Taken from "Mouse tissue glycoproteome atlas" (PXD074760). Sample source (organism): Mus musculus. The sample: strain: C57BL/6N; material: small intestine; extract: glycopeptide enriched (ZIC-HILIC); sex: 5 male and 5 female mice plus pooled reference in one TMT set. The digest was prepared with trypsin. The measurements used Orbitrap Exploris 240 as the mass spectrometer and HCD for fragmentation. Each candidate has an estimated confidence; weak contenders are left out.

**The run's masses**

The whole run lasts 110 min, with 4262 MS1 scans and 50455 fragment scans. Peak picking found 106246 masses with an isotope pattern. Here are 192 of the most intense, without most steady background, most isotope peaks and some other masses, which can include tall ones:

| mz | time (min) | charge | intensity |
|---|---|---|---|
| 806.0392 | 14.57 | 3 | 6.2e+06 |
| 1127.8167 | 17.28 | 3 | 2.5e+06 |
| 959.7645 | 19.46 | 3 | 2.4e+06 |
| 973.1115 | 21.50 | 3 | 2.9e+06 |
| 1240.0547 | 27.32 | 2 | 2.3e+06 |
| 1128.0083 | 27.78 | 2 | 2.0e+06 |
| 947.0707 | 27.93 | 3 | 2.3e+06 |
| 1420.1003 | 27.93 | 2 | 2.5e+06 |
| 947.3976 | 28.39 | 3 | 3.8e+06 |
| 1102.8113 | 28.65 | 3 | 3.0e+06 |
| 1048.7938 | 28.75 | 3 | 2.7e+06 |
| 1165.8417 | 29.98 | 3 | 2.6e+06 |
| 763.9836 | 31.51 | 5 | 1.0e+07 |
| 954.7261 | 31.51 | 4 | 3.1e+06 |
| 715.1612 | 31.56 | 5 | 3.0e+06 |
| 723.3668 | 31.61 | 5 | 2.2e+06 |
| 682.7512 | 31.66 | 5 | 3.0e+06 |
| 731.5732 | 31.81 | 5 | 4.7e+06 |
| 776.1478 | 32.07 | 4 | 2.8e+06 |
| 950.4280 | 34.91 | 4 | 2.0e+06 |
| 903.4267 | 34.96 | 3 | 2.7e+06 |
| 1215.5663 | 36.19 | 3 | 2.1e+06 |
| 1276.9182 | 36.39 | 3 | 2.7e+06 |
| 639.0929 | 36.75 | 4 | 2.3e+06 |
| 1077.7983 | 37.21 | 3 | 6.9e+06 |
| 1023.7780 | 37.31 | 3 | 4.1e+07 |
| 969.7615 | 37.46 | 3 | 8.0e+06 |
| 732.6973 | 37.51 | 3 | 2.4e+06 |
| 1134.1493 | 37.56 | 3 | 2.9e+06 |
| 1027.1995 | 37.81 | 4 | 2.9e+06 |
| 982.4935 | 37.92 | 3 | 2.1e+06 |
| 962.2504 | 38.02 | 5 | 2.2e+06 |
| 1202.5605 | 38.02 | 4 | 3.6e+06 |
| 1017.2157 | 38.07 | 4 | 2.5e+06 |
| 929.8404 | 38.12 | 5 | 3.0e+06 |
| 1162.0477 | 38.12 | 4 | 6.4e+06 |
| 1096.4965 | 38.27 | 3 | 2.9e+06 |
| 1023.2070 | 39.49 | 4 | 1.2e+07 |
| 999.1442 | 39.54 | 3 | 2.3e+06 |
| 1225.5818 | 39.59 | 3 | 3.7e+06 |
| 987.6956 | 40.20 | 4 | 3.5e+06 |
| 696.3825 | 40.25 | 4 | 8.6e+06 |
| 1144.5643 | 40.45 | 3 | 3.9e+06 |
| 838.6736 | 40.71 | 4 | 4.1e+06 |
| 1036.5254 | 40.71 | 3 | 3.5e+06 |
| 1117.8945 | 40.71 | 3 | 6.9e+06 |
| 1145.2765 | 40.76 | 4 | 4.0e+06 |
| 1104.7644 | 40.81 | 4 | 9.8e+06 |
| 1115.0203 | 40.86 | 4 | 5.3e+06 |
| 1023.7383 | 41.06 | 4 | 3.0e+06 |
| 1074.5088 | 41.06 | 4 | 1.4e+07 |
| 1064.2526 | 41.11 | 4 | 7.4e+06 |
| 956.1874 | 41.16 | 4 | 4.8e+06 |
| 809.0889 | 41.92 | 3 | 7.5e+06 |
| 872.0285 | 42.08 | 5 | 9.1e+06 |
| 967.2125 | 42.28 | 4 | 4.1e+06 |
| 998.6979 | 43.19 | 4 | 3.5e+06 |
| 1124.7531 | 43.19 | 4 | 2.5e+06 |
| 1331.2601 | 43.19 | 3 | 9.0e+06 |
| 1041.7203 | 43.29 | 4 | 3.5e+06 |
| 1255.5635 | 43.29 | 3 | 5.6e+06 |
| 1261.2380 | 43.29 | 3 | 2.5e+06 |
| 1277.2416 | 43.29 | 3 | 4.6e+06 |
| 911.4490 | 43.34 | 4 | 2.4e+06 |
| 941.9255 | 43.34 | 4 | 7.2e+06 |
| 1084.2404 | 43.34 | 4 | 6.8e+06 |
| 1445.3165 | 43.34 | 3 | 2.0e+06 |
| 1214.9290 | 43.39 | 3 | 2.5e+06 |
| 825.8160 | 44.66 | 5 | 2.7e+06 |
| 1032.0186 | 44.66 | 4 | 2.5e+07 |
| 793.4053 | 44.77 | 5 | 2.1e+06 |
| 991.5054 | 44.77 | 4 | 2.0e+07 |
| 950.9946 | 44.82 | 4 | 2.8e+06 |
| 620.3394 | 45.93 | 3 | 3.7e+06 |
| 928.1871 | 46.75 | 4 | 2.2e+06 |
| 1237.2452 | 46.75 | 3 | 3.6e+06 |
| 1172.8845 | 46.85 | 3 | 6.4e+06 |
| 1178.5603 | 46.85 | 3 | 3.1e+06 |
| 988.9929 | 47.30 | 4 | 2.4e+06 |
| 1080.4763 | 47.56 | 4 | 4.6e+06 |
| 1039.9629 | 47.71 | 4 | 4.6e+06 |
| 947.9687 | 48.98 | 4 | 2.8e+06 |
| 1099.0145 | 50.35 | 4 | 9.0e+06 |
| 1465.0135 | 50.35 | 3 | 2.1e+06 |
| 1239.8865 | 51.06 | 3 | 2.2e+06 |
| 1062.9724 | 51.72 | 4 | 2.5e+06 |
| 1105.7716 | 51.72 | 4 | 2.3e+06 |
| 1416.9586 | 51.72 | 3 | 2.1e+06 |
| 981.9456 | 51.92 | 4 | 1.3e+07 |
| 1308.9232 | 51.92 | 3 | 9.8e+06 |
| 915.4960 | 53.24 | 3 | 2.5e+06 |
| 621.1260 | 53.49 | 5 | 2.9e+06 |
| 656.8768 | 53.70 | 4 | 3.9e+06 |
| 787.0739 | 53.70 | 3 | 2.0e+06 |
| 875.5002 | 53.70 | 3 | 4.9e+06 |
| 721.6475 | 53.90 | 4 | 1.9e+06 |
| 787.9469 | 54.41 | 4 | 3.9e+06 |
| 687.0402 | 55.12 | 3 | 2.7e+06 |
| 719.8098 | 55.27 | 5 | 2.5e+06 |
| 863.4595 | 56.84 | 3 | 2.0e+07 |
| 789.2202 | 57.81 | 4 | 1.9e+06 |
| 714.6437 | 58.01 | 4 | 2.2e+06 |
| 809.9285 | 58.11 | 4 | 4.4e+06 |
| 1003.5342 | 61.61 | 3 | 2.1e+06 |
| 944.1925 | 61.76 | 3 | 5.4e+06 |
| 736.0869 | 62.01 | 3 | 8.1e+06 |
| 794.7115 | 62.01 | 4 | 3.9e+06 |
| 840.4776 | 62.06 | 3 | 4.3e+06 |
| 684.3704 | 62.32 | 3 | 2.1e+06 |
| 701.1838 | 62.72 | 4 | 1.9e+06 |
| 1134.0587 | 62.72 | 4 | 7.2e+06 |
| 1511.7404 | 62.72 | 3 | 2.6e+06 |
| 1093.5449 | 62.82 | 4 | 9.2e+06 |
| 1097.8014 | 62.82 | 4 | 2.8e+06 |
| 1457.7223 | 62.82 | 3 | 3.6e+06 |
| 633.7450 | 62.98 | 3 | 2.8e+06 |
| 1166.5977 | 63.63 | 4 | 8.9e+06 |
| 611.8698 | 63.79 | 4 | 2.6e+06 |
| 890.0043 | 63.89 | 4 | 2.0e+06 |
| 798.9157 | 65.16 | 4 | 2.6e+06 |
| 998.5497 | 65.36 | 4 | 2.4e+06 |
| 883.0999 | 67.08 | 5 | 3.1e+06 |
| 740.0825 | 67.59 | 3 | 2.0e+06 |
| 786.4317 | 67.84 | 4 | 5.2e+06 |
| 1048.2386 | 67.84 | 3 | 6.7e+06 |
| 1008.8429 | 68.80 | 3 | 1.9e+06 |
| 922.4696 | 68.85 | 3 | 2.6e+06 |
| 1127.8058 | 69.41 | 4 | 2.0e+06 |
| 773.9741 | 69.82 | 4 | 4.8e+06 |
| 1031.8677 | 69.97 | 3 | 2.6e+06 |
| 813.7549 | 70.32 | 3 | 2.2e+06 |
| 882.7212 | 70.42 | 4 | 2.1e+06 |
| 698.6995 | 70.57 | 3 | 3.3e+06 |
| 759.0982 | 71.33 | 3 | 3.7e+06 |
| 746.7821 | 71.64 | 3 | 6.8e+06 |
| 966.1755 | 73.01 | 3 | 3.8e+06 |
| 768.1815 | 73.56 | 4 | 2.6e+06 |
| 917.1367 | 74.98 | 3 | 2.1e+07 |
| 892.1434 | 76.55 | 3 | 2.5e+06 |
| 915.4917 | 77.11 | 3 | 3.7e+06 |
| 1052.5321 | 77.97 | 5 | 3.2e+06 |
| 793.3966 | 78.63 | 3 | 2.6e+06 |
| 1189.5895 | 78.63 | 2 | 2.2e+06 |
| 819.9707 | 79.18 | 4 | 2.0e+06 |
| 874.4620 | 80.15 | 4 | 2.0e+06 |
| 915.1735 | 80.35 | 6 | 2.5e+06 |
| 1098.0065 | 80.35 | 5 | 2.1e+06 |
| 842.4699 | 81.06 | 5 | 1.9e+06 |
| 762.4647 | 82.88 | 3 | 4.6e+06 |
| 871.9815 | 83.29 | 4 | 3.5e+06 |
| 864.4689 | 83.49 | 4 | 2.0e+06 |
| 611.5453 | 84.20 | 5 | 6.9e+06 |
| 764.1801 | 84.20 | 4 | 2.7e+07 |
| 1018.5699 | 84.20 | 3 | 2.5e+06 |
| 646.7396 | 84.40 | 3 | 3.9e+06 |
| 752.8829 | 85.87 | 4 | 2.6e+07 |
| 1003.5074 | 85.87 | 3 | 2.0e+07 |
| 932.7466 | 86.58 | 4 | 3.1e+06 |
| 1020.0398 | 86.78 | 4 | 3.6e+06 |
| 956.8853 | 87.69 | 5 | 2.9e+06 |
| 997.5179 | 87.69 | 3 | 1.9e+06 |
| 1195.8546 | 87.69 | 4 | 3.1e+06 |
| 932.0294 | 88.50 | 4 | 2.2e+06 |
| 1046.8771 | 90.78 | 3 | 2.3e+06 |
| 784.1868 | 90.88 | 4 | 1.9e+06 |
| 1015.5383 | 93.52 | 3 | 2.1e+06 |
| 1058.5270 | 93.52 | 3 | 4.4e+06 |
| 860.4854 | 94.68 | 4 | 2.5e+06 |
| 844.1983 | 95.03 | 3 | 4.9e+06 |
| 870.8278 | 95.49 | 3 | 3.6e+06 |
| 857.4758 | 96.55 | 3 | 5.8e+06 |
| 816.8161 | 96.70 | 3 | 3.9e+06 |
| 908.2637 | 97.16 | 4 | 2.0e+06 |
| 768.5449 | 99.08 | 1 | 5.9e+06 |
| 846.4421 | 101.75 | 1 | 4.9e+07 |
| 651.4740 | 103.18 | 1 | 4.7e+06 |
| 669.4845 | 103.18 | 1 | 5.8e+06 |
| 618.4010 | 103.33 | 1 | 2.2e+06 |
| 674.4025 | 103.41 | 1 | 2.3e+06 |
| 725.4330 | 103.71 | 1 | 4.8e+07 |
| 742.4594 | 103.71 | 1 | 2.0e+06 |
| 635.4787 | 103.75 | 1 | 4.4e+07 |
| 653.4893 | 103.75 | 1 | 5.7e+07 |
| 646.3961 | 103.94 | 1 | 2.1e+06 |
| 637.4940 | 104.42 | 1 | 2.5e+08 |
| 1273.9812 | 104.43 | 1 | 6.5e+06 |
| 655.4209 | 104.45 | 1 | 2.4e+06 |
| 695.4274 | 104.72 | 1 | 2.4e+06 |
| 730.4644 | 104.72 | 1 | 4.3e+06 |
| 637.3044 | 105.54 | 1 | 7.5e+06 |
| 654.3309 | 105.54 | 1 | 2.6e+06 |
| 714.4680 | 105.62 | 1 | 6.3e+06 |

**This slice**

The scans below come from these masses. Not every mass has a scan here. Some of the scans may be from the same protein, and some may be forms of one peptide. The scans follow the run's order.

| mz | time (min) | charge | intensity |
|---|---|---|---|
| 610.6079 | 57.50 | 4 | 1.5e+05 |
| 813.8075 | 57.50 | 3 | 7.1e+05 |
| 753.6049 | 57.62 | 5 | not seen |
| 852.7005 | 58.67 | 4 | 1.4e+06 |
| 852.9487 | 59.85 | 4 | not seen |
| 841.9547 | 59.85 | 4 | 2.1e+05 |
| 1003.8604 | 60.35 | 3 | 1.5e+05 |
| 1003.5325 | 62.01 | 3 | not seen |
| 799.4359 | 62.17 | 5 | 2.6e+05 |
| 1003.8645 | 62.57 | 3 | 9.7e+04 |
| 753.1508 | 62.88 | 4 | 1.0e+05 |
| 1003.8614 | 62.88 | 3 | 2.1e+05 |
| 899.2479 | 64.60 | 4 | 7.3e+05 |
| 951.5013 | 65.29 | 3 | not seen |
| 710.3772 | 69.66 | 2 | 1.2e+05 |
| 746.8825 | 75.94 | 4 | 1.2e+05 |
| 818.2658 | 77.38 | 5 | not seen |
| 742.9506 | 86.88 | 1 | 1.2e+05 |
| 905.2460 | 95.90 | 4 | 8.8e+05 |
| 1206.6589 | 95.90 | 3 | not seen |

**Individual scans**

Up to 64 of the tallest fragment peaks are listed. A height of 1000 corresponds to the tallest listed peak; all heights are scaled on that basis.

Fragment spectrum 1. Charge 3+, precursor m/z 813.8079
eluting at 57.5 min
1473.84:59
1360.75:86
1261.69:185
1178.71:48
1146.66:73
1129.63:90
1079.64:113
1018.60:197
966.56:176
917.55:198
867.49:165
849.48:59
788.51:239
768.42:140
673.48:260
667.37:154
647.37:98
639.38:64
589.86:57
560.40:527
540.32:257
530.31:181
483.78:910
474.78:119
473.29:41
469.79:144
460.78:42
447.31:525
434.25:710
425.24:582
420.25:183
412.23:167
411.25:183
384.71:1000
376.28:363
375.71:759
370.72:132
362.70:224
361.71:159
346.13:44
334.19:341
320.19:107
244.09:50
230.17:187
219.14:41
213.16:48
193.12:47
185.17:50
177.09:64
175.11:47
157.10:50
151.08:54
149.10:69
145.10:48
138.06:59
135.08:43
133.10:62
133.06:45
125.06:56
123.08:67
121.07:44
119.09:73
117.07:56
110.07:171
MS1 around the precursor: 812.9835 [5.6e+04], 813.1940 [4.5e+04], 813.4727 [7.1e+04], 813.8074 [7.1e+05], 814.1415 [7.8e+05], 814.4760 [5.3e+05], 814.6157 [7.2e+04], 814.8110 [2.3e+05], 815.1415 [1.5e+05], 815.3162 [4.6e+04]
Labelled peaks:
* 376.28 = y1
* 447.31 = y2
* 560.40 = y3
* 673.48 = y4
* 788.51 = y5
* 917.55 = y6
* 1018.60 = y7
* 1146.66 = y8
* 1261.69 = y9
* 1360.75 = y10
* 1473.84 = y11
* 473.29 = b3
* 530.31 = b4
* 667.37 = b5
* 334.19 = b5²⁺
* 768.42 = b6
* 384.71 = b6²⁺
* 867.49 = b7
* 434.25 = b7²⁺
* 966.56 = b8
* 483.78 = b8²⁺
* 1079.64 = b9
* 540.32 = b9²⁺
* 1178.71 = b10
* 589.86 = b10²⁺
* 647.37 = b11²⁺
* 1129.63 = y8-NH3
* 375.71 = b6-H2O²⁺
* 849.48 = b7-H2O
* 425.24 = b7-H2O²⁺
* 474.78 = b8-H2O²⁺
* 639.38 = a5
* 185.17 = internal-VL-CO
* 213.16 = internal-VL
* 244.09 = internal-DQ
* 346.13 = internal-TED
* 110.07 = Imm-H
* 230.17 = cleaved tag
Peptide matches:
* (+229.16)-AATGHTVVLVDQTEDILAK(+229.16) - 99%

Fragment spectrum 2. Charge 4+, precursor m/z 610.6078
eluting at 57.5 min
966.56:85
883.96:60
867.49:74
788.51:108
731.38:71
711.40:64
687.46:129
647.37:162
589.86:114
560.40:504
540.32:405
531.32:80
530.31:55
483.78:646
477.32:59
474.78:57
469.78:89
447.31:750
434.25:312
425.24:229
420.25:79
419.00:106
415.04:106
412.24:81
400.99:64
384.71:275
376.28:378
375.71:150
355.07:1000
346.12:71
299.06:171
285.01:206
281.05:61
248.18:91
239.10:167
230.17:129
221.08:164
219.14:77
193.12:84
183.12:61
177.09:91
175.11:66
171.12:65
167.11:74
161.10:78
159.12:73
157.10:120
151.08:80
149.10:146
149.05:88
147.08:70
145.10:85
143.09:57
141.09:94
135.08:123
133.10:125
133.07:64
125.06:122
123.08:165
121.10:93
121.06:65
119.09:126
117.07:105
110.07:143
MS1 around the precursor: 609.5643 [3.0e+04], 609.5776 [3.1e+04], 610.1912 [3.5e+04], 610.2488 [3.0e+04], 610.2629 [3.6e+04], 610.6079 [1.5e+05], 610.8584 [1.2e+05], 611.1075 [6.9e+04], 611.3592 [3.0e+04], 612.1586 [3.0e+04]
Same neutral mass as scan 1, at another charge and at about the same time. Shared peaks include scan 1's b8²⁺, b9²⁺, b10²⁺, b11²⁺, y1, y2, y3 and y5.
Labelled peaks:
* 376.28 = y1
* 447.31 = y2
* 560.40 = y3
* 788.51 = y5
* 530.31 = b4
* 384.71 = b6²⁺
* 867.49 = b7
* 434.25 = b7²⁺
* 966.56 = b8
* 483.78 = b8²⁺
* 540.32 = b9²⁺
* 589.86 = b10²⁺
* 647.37 = b11²⁺
* 711.40 = b12²⁺
* 883.96 = b15²⁺
* 375.71 = b6-H2O²⁺
* 425.24 = b7-H2O²⁺
* 474.78 = b8-H2O²⁺
* 531.32 = b9-H2O²⁺
* 346.12 = internal-TED
* 110.07 = Imm-H
* 230.17 = cleaved tag
Peptide matches:
* (+229.16)-AATGHTVVLVDQTEDILAK(+229.16) - 99%

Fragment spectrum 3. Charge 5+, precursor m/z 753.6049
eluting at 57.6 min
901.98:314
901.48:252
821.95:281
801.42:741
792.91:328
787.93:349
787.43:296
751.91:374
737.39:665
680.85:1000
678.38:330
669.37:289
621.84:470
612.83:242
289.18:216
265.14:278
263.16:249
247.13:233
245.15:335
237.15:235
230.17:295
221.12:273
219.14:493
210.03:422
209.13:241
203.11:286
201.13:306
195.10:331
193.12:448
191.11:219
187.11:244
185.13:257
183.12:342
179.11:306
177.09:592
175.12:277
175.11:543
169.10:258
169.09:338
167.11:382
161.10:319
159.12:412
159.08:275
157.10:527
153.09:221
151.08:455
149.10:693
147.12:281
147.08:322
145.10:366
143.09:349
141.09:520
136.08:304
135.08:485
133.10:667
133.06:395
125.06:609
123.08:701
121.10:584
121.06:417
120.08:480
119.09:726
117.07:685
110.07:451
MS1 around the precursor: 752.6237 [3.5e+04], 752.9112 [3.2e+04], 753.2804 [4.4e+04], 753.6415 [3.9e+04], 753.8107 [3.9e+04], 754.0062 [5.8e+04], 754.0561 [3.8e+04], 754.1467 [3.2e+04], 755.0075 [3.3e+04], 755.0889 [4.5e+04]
Labelled peaks:
* 175.12 = y1
* 680.85 = y12²⁺
* 737.39 = y13²⁺
* 801.42 = y14²⁺
* 901.48 = y16²⁺
* 621.84 = b9²⁺
* 678.38 = b10²⁺
* 751.91 = b11²⁺
* 787.43 = b12²⁺
* 792.91 = y14-NH3²⁺
* 612.83 = b9-H2O²⁺
* 669.37 = b10-H2O²⁺
* 821.95 = b13-H2O²⁺
* 110.07 = Imm-H
* 120.08 = Imm-F
* 230.17 = cleaved tag
* 787.93 = b12²⁺ M+1
* 901.98 = y16²⁺ M+1
Peptide matches:
* LDK(+229.16)FAAEHTIFASNTSSLQITNIANATTRQDR - 90%

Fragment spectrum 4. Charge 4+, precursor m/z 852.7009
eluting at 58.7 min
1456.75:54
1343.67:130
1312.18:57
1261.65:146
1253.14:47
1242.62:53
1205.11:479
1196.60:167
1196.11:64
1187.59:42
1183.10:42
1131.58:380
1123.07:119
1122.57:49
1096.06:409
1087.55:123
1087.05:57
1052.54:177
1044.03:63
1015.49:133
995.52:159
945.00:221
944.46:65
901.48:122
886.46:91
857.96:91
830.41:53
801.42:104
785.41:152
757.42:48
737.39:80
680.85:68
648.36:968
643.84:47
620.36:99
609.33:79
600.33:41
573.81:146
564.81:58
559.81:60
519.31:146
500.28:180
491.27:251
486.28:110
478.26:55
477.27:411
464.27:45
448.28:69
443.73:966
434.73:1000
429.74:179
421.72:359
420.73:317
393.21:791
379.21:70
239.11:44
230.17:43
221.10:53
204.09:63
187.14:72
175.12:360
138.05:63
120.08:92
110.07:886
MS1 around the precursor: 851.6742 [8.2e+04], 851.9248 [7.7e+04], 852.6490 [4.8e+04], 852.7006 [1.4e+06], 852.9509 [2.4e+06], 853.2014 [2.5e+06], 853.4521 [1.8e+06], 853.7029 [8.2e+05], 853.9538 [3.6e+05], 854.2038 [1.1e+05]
Against scan 3, this peptide measures about 356.21 Da lighter. Recurring here: scan 3's y1, y12²⁺, y13²⁺, y14²⁺ and y16²⁺. Shifted by that mass, divided by the ion's charge: that scan's b9²⁺ to 443.73 (b6²⁺ here), b10²⁺ to 500.28 (b7²⁺ here), b11²⁺ to 573.81 (b8²⁺ here), b12²⁺ to 609.33 (b9²⁺ here).
Labelled peaks:
* 175.12 = y1
* 680.85 = y12²⁺
* 737.39 = y13²⁺
* 801.42 = y14²⁺
* 857.96 = y15²⁺
* 901.48 = y16²⁺
* 945.00 = y17²⁺
* 995.52 = y18²⁺
* 1052.54 = y19²⁺
* 1096.06 = y20²⁺
* 1131.58 = y21²⁺
* 1205.11 = y22²⁺
* 1261.65 = y23²⁺
* 1312.18 = y24²⁺
* 448.28 = b2
* 519.31 = b3
* 648.36 = b4
* 785.41 = b5
* 393.21 = b5²⁺
* 886.46 = b6
* 443.73 = b6²⁺
* 500.28 = b7²⁺
* 573.81 = b8²⁺
* 609.33 = b9²⁺
* 830.41 = y7-NH3
* 944.46 = y8-NH3
* 1015.49 = y9-NH3
* 1242.62 = y11-NH3
* 1343.67 = y12-NH3
* 1456.75 = y13-NH3
* 1044.03 = y19-NH3²⁺
* 1087.05 = y20-H2O²⁺
* 1087.55 = y20-NH3²⁺
* 1122.57 = y21-H2O²⁺
* 1196.11 = y22-H2O²⁺
* 1196.60 = y22-NH3²⁺
* 1253.14 = y23-NH3²⁺
* 434.73 = b6-H2O²⁺
* 491.27 = b7-H2O²⁺
* 564.81 = b8-H2O²⁺
* 600.33 = b9-H2O²⁺
* 643.84 = b10-H2O²⁺
* 1123.07 = b19-H2O²⁺
* 620.36 = a4
* 757.42 = a5
* 221.10 = internal-HT-H2O
* 239.11 = internal-HT
* 110.07 = Imm-H
* 120.08 = Imm-F
* 230.17 = cleaved tag
Peptide matches:
* (+229.16)-FAAEHTIFASNTSSLQITNIANATTRQDR - 99%

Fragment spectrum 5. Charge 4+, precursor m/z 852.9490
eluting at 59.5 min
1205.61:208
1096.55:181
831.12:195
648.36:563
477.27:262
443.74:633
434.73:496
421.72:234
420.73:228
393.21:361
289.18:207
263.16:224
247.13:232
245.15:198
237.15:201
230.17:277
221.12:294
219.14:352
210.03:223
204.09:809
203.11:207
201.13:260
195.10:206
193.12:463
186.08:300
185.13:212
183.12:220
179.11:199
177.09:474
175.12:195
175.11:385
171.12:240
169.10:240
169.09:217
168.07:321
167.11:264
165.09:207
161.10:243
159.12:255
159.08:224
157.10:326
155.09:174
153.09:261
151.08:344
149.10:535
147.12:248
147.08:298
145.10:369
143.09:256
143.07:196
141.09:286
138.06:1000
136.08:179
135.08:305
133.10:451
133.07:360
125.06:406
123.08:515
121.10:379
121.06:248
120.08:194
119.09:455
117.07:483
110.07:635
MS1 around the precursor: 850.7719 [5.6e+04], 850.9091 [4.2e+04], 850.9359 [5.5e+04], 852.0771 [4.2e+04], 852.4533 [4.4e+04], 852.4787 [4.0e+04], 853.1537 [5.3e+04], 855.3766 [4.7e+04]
Labelled peaks:
* 175.12 = y1
* 1096.55 = y20²⁺
* 1205.61 = y22²⁺
* 648.36 = b4
* 393.21 = b5²⁺
* 443.74 = b6²⁺
* 434.73 = b6-H2O²⁺
* 110.07 = Imm-H
* 120.08 = Imm-F
* 230.17 = cleaved tag
Peptide matches:
* (+229.16)-FAAEHTIFASN(+0.98)TSSLQITNIANATTRQDR - 10%
* (+229.16)-FAAEHTIFASNTSSLQITNIAN(+0.98)ATTRQDR - 10%
* (+229.16)-FAAEHTIFASNTSSLQITN(+0.98)IANATTRQDR - 10%
* (+229.16)-FAAEHTIFASNTSSLQITNIANATTRQ(+0.98)DR - 10%
* anything else - 60%

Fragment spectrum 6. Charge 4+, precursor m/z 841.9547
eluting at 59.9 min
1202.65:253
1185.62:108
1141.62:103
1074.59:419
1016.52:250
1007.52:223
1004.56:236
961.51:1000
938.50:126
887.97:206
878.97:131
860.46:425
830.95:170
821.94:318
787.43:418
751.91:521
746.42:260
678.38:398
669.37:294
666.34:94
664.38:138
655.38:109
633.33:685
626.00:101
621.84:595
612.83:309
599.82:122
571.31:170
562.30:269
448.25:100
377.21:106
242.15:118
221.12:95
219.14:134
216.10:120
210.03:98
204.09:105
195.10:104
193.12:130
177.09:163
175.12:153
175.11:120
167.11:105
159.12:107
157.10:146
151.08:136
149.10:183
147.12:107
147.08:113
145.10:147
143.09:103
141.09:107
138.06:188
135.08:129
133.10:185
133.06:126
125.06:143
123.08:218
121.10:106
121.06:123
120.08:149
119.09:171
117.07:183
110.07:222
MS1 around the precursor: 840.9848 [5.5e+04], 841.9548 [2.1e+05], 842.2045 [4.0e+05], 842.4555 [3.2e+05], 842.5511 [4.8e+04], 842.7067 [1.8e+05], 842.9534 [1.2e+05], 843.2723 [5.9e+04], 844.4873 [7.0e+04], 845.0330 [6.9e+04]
Relative to scan 3, the neutral mass is about 399.20 Da lighter. The peaks in common include scan 3's b9²⁺, b10²⁺, b11²⁺, b12²⁺ and y1.
Labelled peaks:
* 175.12 = y1
* 377.21 = y3
* 448.25 = y4
* 562.30 = y5
* 633.33 = y6
* 746.42 = y7
* 860.46 = y8
* 961.51 = y9
* 1074.59 = y10
* 1202.65 = y11
* 1004.56 = b7
* 1141.62 = b8
* 571.31 = b8²⁺
* 621.84 = b9²⁺
* 678.38 = b10²⁺
* 751.91 = b11²⁺
* 787.43 = b12²⁺
* 830.95 = b13²⁺
* 887.97 = b14²⁺
* 938.50 = b15²⁺
* 626.00 = b15³⁺
* 1185.62 = y11-NH3
* 612.83 = b9-H2O²⁺
* 669.37 = b10-H2O²⁺
* 821.94 = b13-H2O²⁺
* 878.97 = b14-H2O²⁺
* 1016.52 = b17-H2O²⁺
* 216.10 = internal-NT
* 242.15 = internal-LQ
* 110.07 = Imm-H
* 120.08 = Imm-F
Peptide matches:
* LDK(+229.16)FAAEHTIFASNTSSLQITNIANATTR - 99%

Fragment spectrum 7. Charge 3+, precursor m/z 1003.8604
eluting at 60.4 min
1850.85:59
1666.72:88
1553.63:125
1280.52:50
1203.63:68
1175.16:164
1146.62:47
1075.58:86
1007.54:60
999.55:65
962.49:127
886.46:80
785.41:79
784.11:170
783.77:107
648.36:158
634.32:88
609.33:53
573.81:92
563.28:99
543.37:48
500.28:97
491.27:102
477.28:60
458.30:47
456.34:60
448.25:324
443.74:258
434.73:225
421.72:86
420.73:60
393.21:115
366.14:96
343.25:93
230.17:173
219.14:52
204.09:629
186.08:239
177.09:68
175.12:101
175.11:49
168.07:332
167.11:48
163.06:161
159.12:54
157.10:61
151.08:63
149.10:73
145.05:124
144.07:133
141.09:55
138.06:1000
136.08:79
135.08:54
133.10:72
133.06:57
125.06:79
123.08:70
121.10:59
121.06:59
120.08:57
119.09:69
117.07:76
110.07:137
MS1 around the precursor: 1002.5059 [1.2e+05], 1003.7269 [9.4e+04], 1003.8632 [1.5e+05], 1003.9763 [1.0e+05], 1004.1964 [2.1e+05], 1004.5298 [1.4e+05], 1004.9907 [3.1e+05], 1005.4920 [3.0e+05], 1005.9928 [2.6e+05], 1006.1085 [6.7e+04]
Relative to scan 4, this peptide measures about 398.22 Da lighter. Shared peaks include scan 4's b5, b5²⁺, b6, b6²⁺, b7²⁺, b8²⁺, b9²⁺ and y1.
Labelled peaks:
* 175.12 = y1
* 448.25 = y4
* 563.28 = y5
* 634.32 = y6
* 962.49 = y9
* 1075.58 = y10
* 1203.63 = y11
* 648.36 = b4
* 785.41 = b5
* 393.21 = b5²⁺
* 886.46 = b6
* 443.74 = b6²⁺
* 999.55 = b7
* 500.28 = b7²⁺
* 1146.62 = b8
* 573.81 = b8²⁺
* 609.33 = b9²⁺
* 434.73 = b6-H2O²⁺
* 491.27 = b7-H2O²⁺
* 110.07 = Imm-H
* 120.08 = Imm-F
* 230.17 = cleaved tag
Peptide matches:
* (+229.16)-FAAEHTIFASNTSSLQITNIAN(+0.98)ATTR - 99%

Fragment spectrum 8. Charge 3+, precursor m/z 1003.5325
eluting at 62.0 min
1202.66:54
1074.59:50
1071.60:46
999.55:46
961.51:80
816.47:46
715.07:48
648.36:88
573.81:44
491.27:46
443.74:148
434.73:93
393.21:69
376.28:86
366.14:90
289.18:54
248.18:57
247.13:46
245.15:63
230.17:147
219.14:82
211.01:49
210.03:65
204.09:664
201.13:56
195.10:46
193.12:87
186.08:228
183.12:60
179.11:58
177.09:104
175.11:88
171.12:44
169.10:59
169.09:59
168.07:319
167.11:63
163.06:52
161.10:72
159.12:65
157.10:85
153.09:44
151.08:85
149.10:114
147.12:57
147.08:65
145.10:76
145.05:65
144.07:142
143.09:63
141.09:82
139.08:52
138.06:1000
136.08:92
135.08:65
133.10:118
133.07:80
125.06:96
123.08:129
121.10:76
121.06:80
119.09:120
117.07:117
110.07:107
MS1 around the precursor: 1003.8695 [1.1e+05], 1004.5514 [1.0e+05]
Against scan 7, the neutral mass is about 0.98 Da lighter. Shared peaks include that scan's b4, b5²⁺, b6²⁺, b7 and b8²⁺. Shifted by that mass: that scan's y9 to 961.51, y10 to 1074.59, y11 to 1202.66.
Labelled peaks:
* 961.51 = y9
* 1074.59 = y10
* 1202.66 = y11
* 648.36 = b4
* 393.21 = b5²⁺
* 443.74 = b6²⁺
* 999.55 = b7
* 573.81 = b8²⁺
* 434.73 = b6-H2O²⁺
* 491.27 = b7-H2O²⁺
* 110.07 = Imm-H
* 230.17 = cleaved tag
Peptide matches:
* (+229.16)-FAAEHTIFASNTSSLQITNIANATTR - 90%

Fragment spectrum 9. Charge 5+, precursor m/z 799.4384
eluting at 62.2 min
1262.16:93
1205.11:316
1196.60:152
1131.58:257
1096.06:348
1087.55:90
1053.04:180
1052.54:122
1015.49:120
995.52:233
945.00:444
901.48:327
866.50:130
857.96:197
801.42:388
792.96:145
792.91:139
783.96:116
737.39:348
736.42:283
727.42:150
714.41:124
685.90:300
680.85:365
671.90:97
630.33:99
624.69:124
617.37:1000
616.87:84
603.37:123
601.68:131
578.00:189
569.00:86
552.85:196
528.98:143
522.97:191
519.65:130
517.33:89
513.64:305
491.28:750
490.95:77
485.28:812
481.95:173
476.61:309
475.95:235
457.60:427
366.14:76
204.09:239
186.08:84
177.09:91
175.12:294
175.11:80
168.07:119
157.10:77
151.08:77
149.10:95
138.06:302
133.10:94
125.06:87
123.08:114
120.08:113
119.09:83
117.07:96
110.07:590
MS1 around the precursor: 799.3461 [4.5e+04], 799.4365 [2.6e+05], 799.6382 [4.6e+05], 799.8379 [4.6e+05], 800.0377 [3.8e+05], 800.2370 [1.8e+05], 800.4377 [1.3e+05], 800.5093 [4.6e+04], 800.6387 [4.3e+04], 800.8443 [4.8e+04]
Against scan 3, the neutral mass is about 229.17 Da heavier. Recurring here: scan 3's y1, y12²⁺, y13²⁺, y14²⁺ and y16²⁺. Moved by the same mass, divided by the ion's charge: scan 3's b9²⁺ to 736.42, b10²⁺ to 792.96, b11²⁺ to 866.50.
Labelled peaks:
* 175.12 = y1
* 630.33 = y11²⁺
* 680.85 = y12²⁺
* 737.39 = y13²⁺
* 801.42 = y14²⁺
* 857.96 = y15²⁺
* 901.48 = y16²⁺
* 945.00 = y17²⁺
* 995.52 = y18²⁺
* 1052.54 = y19²⁺
* 1096.06 = y20²⁺
* 1131.58 = y21²⁺
* 1205.11 = y22²⁺
* 517.33 = b5²⁺
* 552.85 = b6²⁺
* 617.37 = b7²⁺
* 685.90 = b8²⁺
* 457.60 = b8³⁺
* 736.42 = b9²⁺
* 491.28 = b9³⁺
* 792.96 = b10²⁺
* 528.98 = b10³⁺
* 866.50 = b11²⁺
* 578.00 = b11³⁺
* 601.68 = b12³⁺
* 1015.49 = y9-NH3
* 792.91 = y14-NH3²⁺
* 1087.55 = y20-NH3²⁺
* 1196.60 = y22-NH3²⁺
* 727.42 = b9-H2O²⁺
* 783.96 = b10-H2O²⁺
* 110.07 = Imm-H
* 120.08 = Imm-F
* 1053.04 = y19²⁺ M+1
Peptide matches:
* (+229.16)-LDK(+229.16)FAAEHTIFASNTSSLQITNIANATTRQDR - 99%

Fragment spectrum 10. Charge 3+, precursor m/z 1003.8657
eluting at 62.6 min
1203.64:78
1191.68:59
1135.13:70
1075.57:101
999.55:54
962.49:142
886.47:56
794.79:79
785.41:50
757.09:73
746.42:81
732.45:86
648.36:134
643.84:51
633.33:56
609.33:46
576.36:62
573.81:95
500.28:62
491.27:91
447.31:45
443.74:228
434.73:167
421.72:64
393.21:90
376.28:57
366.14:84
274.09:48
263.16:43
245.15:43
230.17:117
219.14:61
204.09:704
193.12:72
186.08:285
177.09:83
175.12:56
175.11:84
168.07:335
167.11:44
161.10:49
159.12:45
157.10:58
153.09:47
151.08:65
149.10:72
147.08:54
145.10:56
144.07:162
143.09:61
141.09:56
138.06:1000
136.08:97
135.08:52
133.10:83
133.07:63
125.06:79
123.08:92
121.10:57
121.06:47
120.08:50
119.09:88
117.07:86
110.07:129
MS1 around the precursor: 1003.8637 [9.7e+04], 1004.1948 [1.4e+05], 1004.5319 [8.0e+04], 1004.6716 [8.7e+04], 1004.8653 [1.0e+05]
The same precursor as scan 7, but 2 min later. A modification may sit on another residue here, which would move the fragments between the two sites. Shared peaks include that scan's b7, b7²⁺, b8²⁺, b9²⁺, y1, y9, y10 and y11.
Labelled peaks:
* 175.12 = y1
* 633.33 = y6
* 746.42 = y7
* 962.49 = y9
* 1075.57 = y10
* 1203.64 = y11
* 648.36 = b4
* 785.41 = b5
* 393.21 = b5²⁺
* 886.47 = b6
* 443.74 = b6²⁺
* 999.55 = b7
* 500.28 = b7²⁺
* 573.81 = b8²⁺
* 609.33 = b9²⁺
* 434.73 = b6-H2O²⁺
* 491.27 = b7-H2O²⁺
* 643.84 = b10-H2O²⁺
* 110.07 = Imm-H
* 120.08 = Imm-F
* 230.17 = cleaved tag
Peptide matches:
* (+229.16)-FAAEHTIFASNTSSLQITN(+0.98)IANATTR - 85%
* anything else - 15%

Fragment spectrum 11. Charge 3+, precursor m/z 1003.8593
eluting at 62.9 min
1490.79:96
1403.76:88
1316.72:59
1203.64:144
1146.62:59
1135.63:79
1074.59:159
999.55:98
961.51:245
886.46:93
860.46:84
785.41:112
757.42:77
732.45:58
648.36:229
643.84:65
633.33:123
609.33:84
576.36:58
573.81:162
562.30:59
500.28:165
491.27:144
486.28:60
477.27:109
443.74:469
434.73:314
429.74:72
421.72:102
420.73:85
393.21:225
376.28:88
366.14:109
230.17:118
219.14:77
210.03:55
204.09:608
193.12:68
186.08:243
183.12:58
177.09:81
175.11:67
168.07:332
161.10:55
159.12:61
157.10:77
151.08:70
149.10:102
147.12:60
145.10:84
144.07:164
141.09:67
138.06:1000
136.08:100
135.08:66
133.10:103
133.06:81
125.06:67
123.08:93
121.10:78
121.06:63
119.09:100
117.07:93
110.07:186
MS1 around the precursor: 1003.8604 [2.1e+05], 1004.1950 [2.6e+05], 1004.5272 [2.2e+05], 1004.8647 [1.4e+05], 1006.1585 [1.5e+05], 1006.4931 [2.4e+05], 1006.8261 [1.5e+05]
The same precursor as scan 7, but 3 min later. A modification may sit on another residue here, which would move the fragments between the two sites. The peaks in common include that scan's b6, b6²⁺, b7, b7²⁺, b8, b8²⁺, b9²⁺ and y11.
Labelled peaks:
* 562.30 = y5
* 633.33 = y6
* 860.46 = y8
* 961.51 = y9
* 1074.59 = y10
* 1203.64 = y11
* 1316.72 = y12
* 1403.76 = y13
* 1490.79 = y14
* 648.36 = b4
* 785.41 = b5
* 393.21 = b5²⁺
* 886.46 = b6
* 443.74 = b6²⁺
* 999.55 = b7
* 500.28 = b7²⁺
* 1146.62 = b8
* 573.81 = b8²⁺
* 609.33 = b9²⁺
* 434.73 = b6-H2O²⁺
* 491.27 = b7-H2O²⁺
* 643.84 = b10-H2O²⁺
* 757.42 = a5
* 110.07 = Imm-H
* 230.17 = cleaved tag
Peptide matches:
* (+229.16)-FAAEHTIFASNTSSLQ(+0.98)ITNIANATTR - 99%

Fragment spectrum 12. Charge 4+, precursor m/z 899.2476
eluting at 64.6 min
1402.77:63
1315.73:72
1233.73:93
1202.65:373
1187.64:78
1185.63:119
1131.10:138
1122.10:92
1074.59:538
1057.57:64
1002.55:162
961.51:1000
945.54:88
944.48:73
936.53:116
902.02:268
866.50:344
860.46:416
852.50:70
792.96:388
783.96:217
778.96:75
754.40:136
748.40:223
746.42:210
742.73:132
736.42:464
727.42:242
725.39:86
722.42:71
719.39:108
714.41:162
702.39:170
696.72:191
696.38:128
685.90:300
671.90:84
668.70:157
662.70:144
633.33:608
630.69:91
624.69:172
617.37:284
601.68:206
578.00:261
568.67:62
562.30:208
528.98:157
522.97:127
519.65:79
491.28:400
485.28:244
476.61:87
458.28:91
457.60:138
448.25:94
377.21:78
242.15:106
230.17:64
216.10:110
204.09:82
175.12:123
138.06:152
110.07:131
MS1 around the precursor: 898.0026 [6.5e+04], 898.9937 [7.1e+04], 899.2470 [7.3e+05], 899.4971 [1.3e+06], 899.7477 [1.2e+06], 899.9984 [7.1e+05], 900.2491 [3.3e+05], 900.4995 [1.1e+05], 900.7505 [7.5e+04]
Compared with scan 6, the neutral mass is about 229.17 Da heavier. Recurring here: scan 6's y4, y5, y6, y7, y8, y9, y10 and y11. Shifted by that mass, divided by the ion's charge: scan 6's b7 to 1233.73, b8²⁺ to 685.90, b9²⁺ to 736.42, b10²⁺ to 792.96, b11²⁺ to 866.50.
Labelled peaks:
* 175.12 = y1
* 377.21 = y3
* 448.25 = y4
* 562.30 = y5
* 633.33 = y6
* 746.42 = y7
* 860.46 = y8
* 961.51 = y9
* 1074.59 = y10
* 1202.65 = y11
* 1315.73 = y12
* 1402.77 = y13
* 458.28 = b2
* 1233.73 = b7
* 617.37 = b7²⁺
* 685.90 = b8²⁺
* 457.60 = b8³⁺
* 736.42 = b9²⁺
* 491.28 = b9³⁺
* 792.96 = b10²⁺
* 528.98 = b10³⁺
* 866.50 = b11²⁺
* 578.00 = b11³⁺
* 902.02 = b12²⁺
* 601.68 = b12³⁺
* 630.69 = b13³⁺
* 1002.55 = b14²⁺
* 668.70 = b14³⁺
* 702.39 = b15³⁺
* 944.48 = y9-NH3
* 1057.57 = y10-NH3
* 1185.63 = y11-NH3
* 727.42 = b9-H2O²⁺
* 783.96 = b10-H2O²⁺
* 936.53 = b13-H2O²⁺
* 1131.10 = b17-H2O²⁺
* 1187.64 = b18-H2O²⁺
* 216.10 = internal-NT
* 242.15 = internal-LQ
* 110.07 = Imm-H
* 230.17 = cleaved tag
Peptide matches:
* (+229.16)-LDK(+229.16)FAAEHTIFASNTSSLQITNIANATTR - 99%

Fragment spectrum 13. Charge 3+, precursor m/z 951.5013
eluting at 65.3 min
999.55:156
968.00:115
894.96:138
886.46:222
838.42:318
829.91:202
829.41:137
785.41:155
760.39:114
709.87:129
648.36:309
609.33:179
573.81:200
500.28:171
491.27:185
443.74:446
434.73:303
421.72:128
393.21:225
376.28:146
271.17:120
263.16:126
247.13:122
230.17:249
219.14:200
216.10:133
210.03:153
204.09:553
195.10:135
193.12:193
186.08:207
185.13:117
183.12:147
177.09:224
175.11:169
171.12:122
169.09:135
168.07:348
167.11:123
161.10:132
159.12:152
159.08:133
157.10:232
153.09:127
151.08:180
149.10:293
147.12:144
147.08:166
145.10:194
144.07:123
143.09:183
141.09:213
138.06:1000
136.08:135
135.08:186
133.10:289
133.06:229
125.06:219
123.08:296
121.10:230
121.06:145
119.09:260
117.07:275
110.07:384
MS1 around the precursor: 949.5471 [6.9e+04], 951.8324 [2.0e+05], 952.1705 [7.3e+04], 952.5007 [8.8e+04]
Against scan 8, the neutral mass is about 156.09 Da lighter. Shared peaks include that scan's b4, b5²⁺, b6²⁺, b7 and b8²⁺.
Labelled peaks:
* 648.36 = b4
* 785.41 = b5
* 393.21 = b5²⁺
* 886.46 = b6
* 443.74 = b6²⁺
* 999.55 = b7
* 500.28 = b7²⁺
* 573.81 = b8²⁺
* 609.33 = b9²⁺
* 709.87 = b11²⁺
* 760.39 = b12²⁺
* 968.00 = b16²⁺
* 434.73 = b6-H2O²⁺
* 491.27 = b7-H2O²⁺
* 838.42 = b14-H2O²⁺
* 894.96 = b15-H2O²⁺
* 110.07 = Imm-H
* 230.17 = cleaved tag
Peptide matches:
* (+229.16)-FAAEHTIFASNTSSLQITNIANATT - 90%

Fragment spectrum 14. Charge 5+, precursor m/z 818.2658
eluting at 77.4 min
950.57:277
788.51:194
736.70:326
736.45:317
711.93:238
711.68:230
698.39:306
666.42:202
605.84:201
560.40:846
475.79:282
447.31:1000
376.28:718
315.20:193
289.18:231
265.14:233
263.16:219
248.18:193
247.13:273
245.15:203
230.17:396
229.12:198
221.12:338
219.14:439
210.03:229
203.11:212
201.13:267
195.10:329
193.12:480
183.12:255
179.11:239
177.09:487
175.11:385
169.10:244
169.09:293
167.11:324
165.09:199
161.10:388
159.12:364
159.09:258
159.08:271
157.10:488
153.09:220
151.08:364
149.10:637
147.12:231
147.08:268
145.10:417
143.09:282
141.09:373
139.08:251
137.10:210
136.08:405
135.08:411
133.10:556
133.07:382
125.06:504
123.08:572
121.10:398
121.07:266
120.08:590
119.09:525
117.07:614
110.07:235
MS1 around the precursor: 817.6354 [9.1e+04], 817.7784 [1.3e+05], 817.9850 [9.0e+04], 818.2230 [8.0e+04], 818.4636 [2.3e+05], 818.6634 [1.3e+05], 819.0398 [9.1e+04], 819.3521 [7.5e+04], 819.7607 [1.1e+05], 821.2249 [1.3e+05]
Relative to scan 2, the neutral mass is about 1647.89 Da heavier. Shared peaks include scan 2's y1, y2, y3 and y5.
Labelled peaks:
* 376.28 = y1
* 447.31 = y2
* 560.40 = y3
* 788.51 = y5
* 666.42 = b4
* 950.57 = b8
* 475.79 = b8²⁺
* 605.84 = b10²⁺
* 698.39 = b13²⁺
* 110.07 = Imm-H
* 230.17 = cleaved tag
Peptide matches:
* (+229.16)-HVTVIGGGLM(+15.99)GAGIAQVAAATGHTVVLVDQTEDILAK(+229.16) - 60%
* anything else - 40%

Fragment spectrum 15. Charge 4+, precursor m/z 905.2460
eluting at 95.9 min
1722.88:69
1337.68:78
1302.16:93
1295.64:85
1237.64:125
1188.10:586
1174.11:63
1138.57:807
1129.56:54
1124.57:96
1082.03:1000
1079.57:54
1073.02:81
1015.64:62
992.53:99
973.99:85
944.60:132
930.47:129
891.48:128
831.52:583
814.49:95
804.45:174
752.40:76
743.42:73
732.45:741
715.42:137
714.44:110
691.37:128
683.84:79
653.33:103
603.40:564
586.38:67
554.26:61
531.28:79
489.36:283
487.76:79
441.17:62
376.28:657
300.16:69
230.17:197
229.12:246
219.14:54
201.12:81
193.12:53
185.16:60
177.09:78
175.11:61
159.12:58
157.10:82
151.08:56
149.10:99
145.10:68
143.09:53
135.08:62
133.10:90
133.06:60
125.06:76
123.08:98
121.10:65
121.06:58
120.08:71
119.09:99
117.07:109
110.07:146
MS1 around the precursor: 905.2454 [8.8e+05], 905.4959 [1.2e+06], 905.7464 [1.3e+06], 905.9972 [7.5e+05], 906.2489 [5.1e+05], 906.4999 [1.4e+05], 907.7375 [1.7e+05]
Labelled peaks:
* 376.28 = y1
* 489.36 = y2
* 603.40 = y3
* 732.45 = y4
* 831.52 = y5
* 944.60 = y6
* 1015.64 = y7
* 691.37 = b4
* 804.45 = b5
* 891.48 = b6
* 992.53 = b7
* 1079.57 = b8
* 1295.64 = b10
* 1722.88 = b15
* 930.47 = b16²⁺
* 973.99 = b17²⁺
* 1082.03 = b19²⁺
* 1138.57 = b20²⁺
* 1188.10 = b21²⁺
* 1237.64 = b22²⁺
* 1302.16 = b23²⁺
* 1337.68 = b24²⁺
* 586.38 = y3-NH3
* 714.44 = y4-H2O
* 715.42 = y4-NH3
* 814.49 = y5-NH3
* 1073.02 = b19-H2O²⁺
* 1129.56 = b20-H2O²⁺
* 201.12 = internal-LS
* 229.12 = internal-DL
* 300.16 = internal-VEA
* 441.17 = internal-HSTD
* 110.07 = Imm-H
* 230.17 = cleaved tag
Peptide matches:
* (+229.16)-TLSC(+57.02)LSTSTDAASVVHSTDLVVEAIVENLK(+229.16) - 99%

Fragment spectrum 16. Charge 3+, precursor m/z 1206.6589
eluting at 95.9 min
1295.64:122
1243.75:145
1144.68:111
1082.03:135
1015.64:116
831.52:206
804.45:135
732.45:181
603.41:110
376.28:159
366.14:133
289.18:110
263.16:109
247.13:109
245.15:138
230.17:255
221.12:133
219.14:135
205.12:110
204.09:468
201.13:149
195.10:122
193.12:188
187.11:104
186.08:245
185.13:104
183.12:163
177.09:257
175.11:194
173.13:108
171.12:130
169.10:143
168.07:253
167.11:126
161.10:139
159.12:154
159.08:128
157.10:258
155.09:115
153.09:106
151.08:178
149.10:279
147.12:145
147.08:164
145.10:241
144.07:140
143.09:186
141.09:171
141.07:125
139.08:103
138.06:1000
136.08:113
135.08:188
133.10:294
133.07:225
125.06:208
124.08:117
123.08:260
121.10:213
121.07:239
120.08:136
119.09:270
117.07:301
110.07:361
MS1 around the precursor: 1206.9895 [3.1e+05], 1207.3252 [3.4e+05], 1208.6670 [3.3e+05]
Same neutral mass as scan 15, in a different charge state and at about the same time. The peaks in common include scan 15's b5, b10, b19²⁺, y1, y3, y4, y5 and y7.
Labelled peaks:
* 376.28 = y1
* 603.41 = y3
* 732.45 = y4
* 831.52 = y5
* 1015.64 = y7
* 1144.68 = y8
* 1243.75 = y9
* 804.45 = b5
* 1295.64 = b10
* 1082.03 = b19²⁺
* 110.07 = Imm-H
* 230.17 = cleaved tag
Peptide matches:
* (+229.16)-TLSC(+57.02)LSTSTDAASVVHSTDLVVEAIVENLK(+229.16) - 90%

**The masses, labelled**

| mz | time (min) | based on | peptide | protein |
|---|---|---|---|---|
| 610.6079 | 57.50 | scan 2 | (+229.16)-AATGHTVVLVDQTEDILAK(+229.16) | Hadh |
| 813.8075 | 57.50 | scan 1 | (+229.16)-AATGHTVVLVDQTEDILAK(+229.16) | Hadh |
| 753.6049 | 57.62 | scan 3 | LDK(+229.16)FAAEHTIFASNTSSLQITNIANATTRQDR | Hadh |
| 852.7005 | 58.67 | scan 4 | (+229.16)-FAAEHTIFASNTSSLQITNIANATTRQDR | Hadh |
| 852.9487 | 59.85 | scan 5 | (+229.16)-FAAEHTIFASN(+0.98)TSSLQITNIANATTRQDR (only a guess) | Hadh, if the peptide is right |
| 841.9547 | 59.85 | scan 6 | LDK(+229.16)FAAEHTIFASNTSSLQITNIANATTR | Hadh |
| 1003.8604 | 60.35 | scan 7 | (+229.16)-FAAEHTIFASNTSSLQITNIAN(+0.98)ATTR | Hadh |
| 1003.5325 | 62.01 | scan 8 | (+229.16)-FAAEHTIFASNTSSLQITNIANATTR | Hadh |
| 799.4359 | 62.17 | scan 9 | (+229.16)-LDK(+229.16)FAAEHTIFASNTSSLQITNIANATTRQDR | Hadh |
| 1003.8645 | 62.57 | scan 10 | (+229.16)-FAAEHTIFASNTSSLQITN(+0.98)IANATTR | Hadh |
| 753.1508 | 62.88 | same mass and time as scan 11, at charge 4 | (+229.16)-FAAEHTIFASNTSSLQ(+0.98)ITNIANATTR | Hadh |
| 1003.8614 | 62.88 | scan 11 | (+229.16)-FAAEHTIFASNTSSLQ(+0.98)ITNIANATTR | Hadh |
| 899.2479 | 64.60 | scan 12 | (+229.16)-LDK(+229.16)FAAEHTIFASNTSSLQITNIANATTR | Hadh |
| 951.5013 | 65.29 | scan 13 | (+229.16)-FAAEHTIFASNTSSLQITNIANATT | Hadh |
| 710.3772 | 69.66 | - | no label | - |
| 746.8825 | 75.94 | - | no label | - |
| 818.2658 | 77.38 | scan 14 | (+229.16)-HVTVIGGGLM(+15.99)GAGIAQVAAATGHTVVLVDQTEDILAK(+229.16) (uncertain) | Hadh, if the peptide is right |
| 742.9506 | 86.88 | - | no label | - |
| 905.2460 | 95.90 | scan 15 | (+229.16)-TLSC(+57.02)LSTSTDAASVVHSTDLVVEAIVENLK(+229.16) | Hadh |
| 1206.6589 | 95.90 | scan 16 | (+229.16)-TLSC(+57.02)LSTSTDAASVVHSTDLVVEAIVENLK(+229.16) | Hadh |

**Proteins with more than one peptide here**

- Scans 1, 2, 3, 4, 6, 7, 8, 9, 10, 11, 12, 13, 15 and 16: 7 peptides of Hydroxyacyl-coenzyme A dehydrogenase, mitochondrial (Hadh, Q61425). These scans cover residues 47-65, 96-125 and 134-165 of its 314 residues. Scans 5 and 14 may belong here too.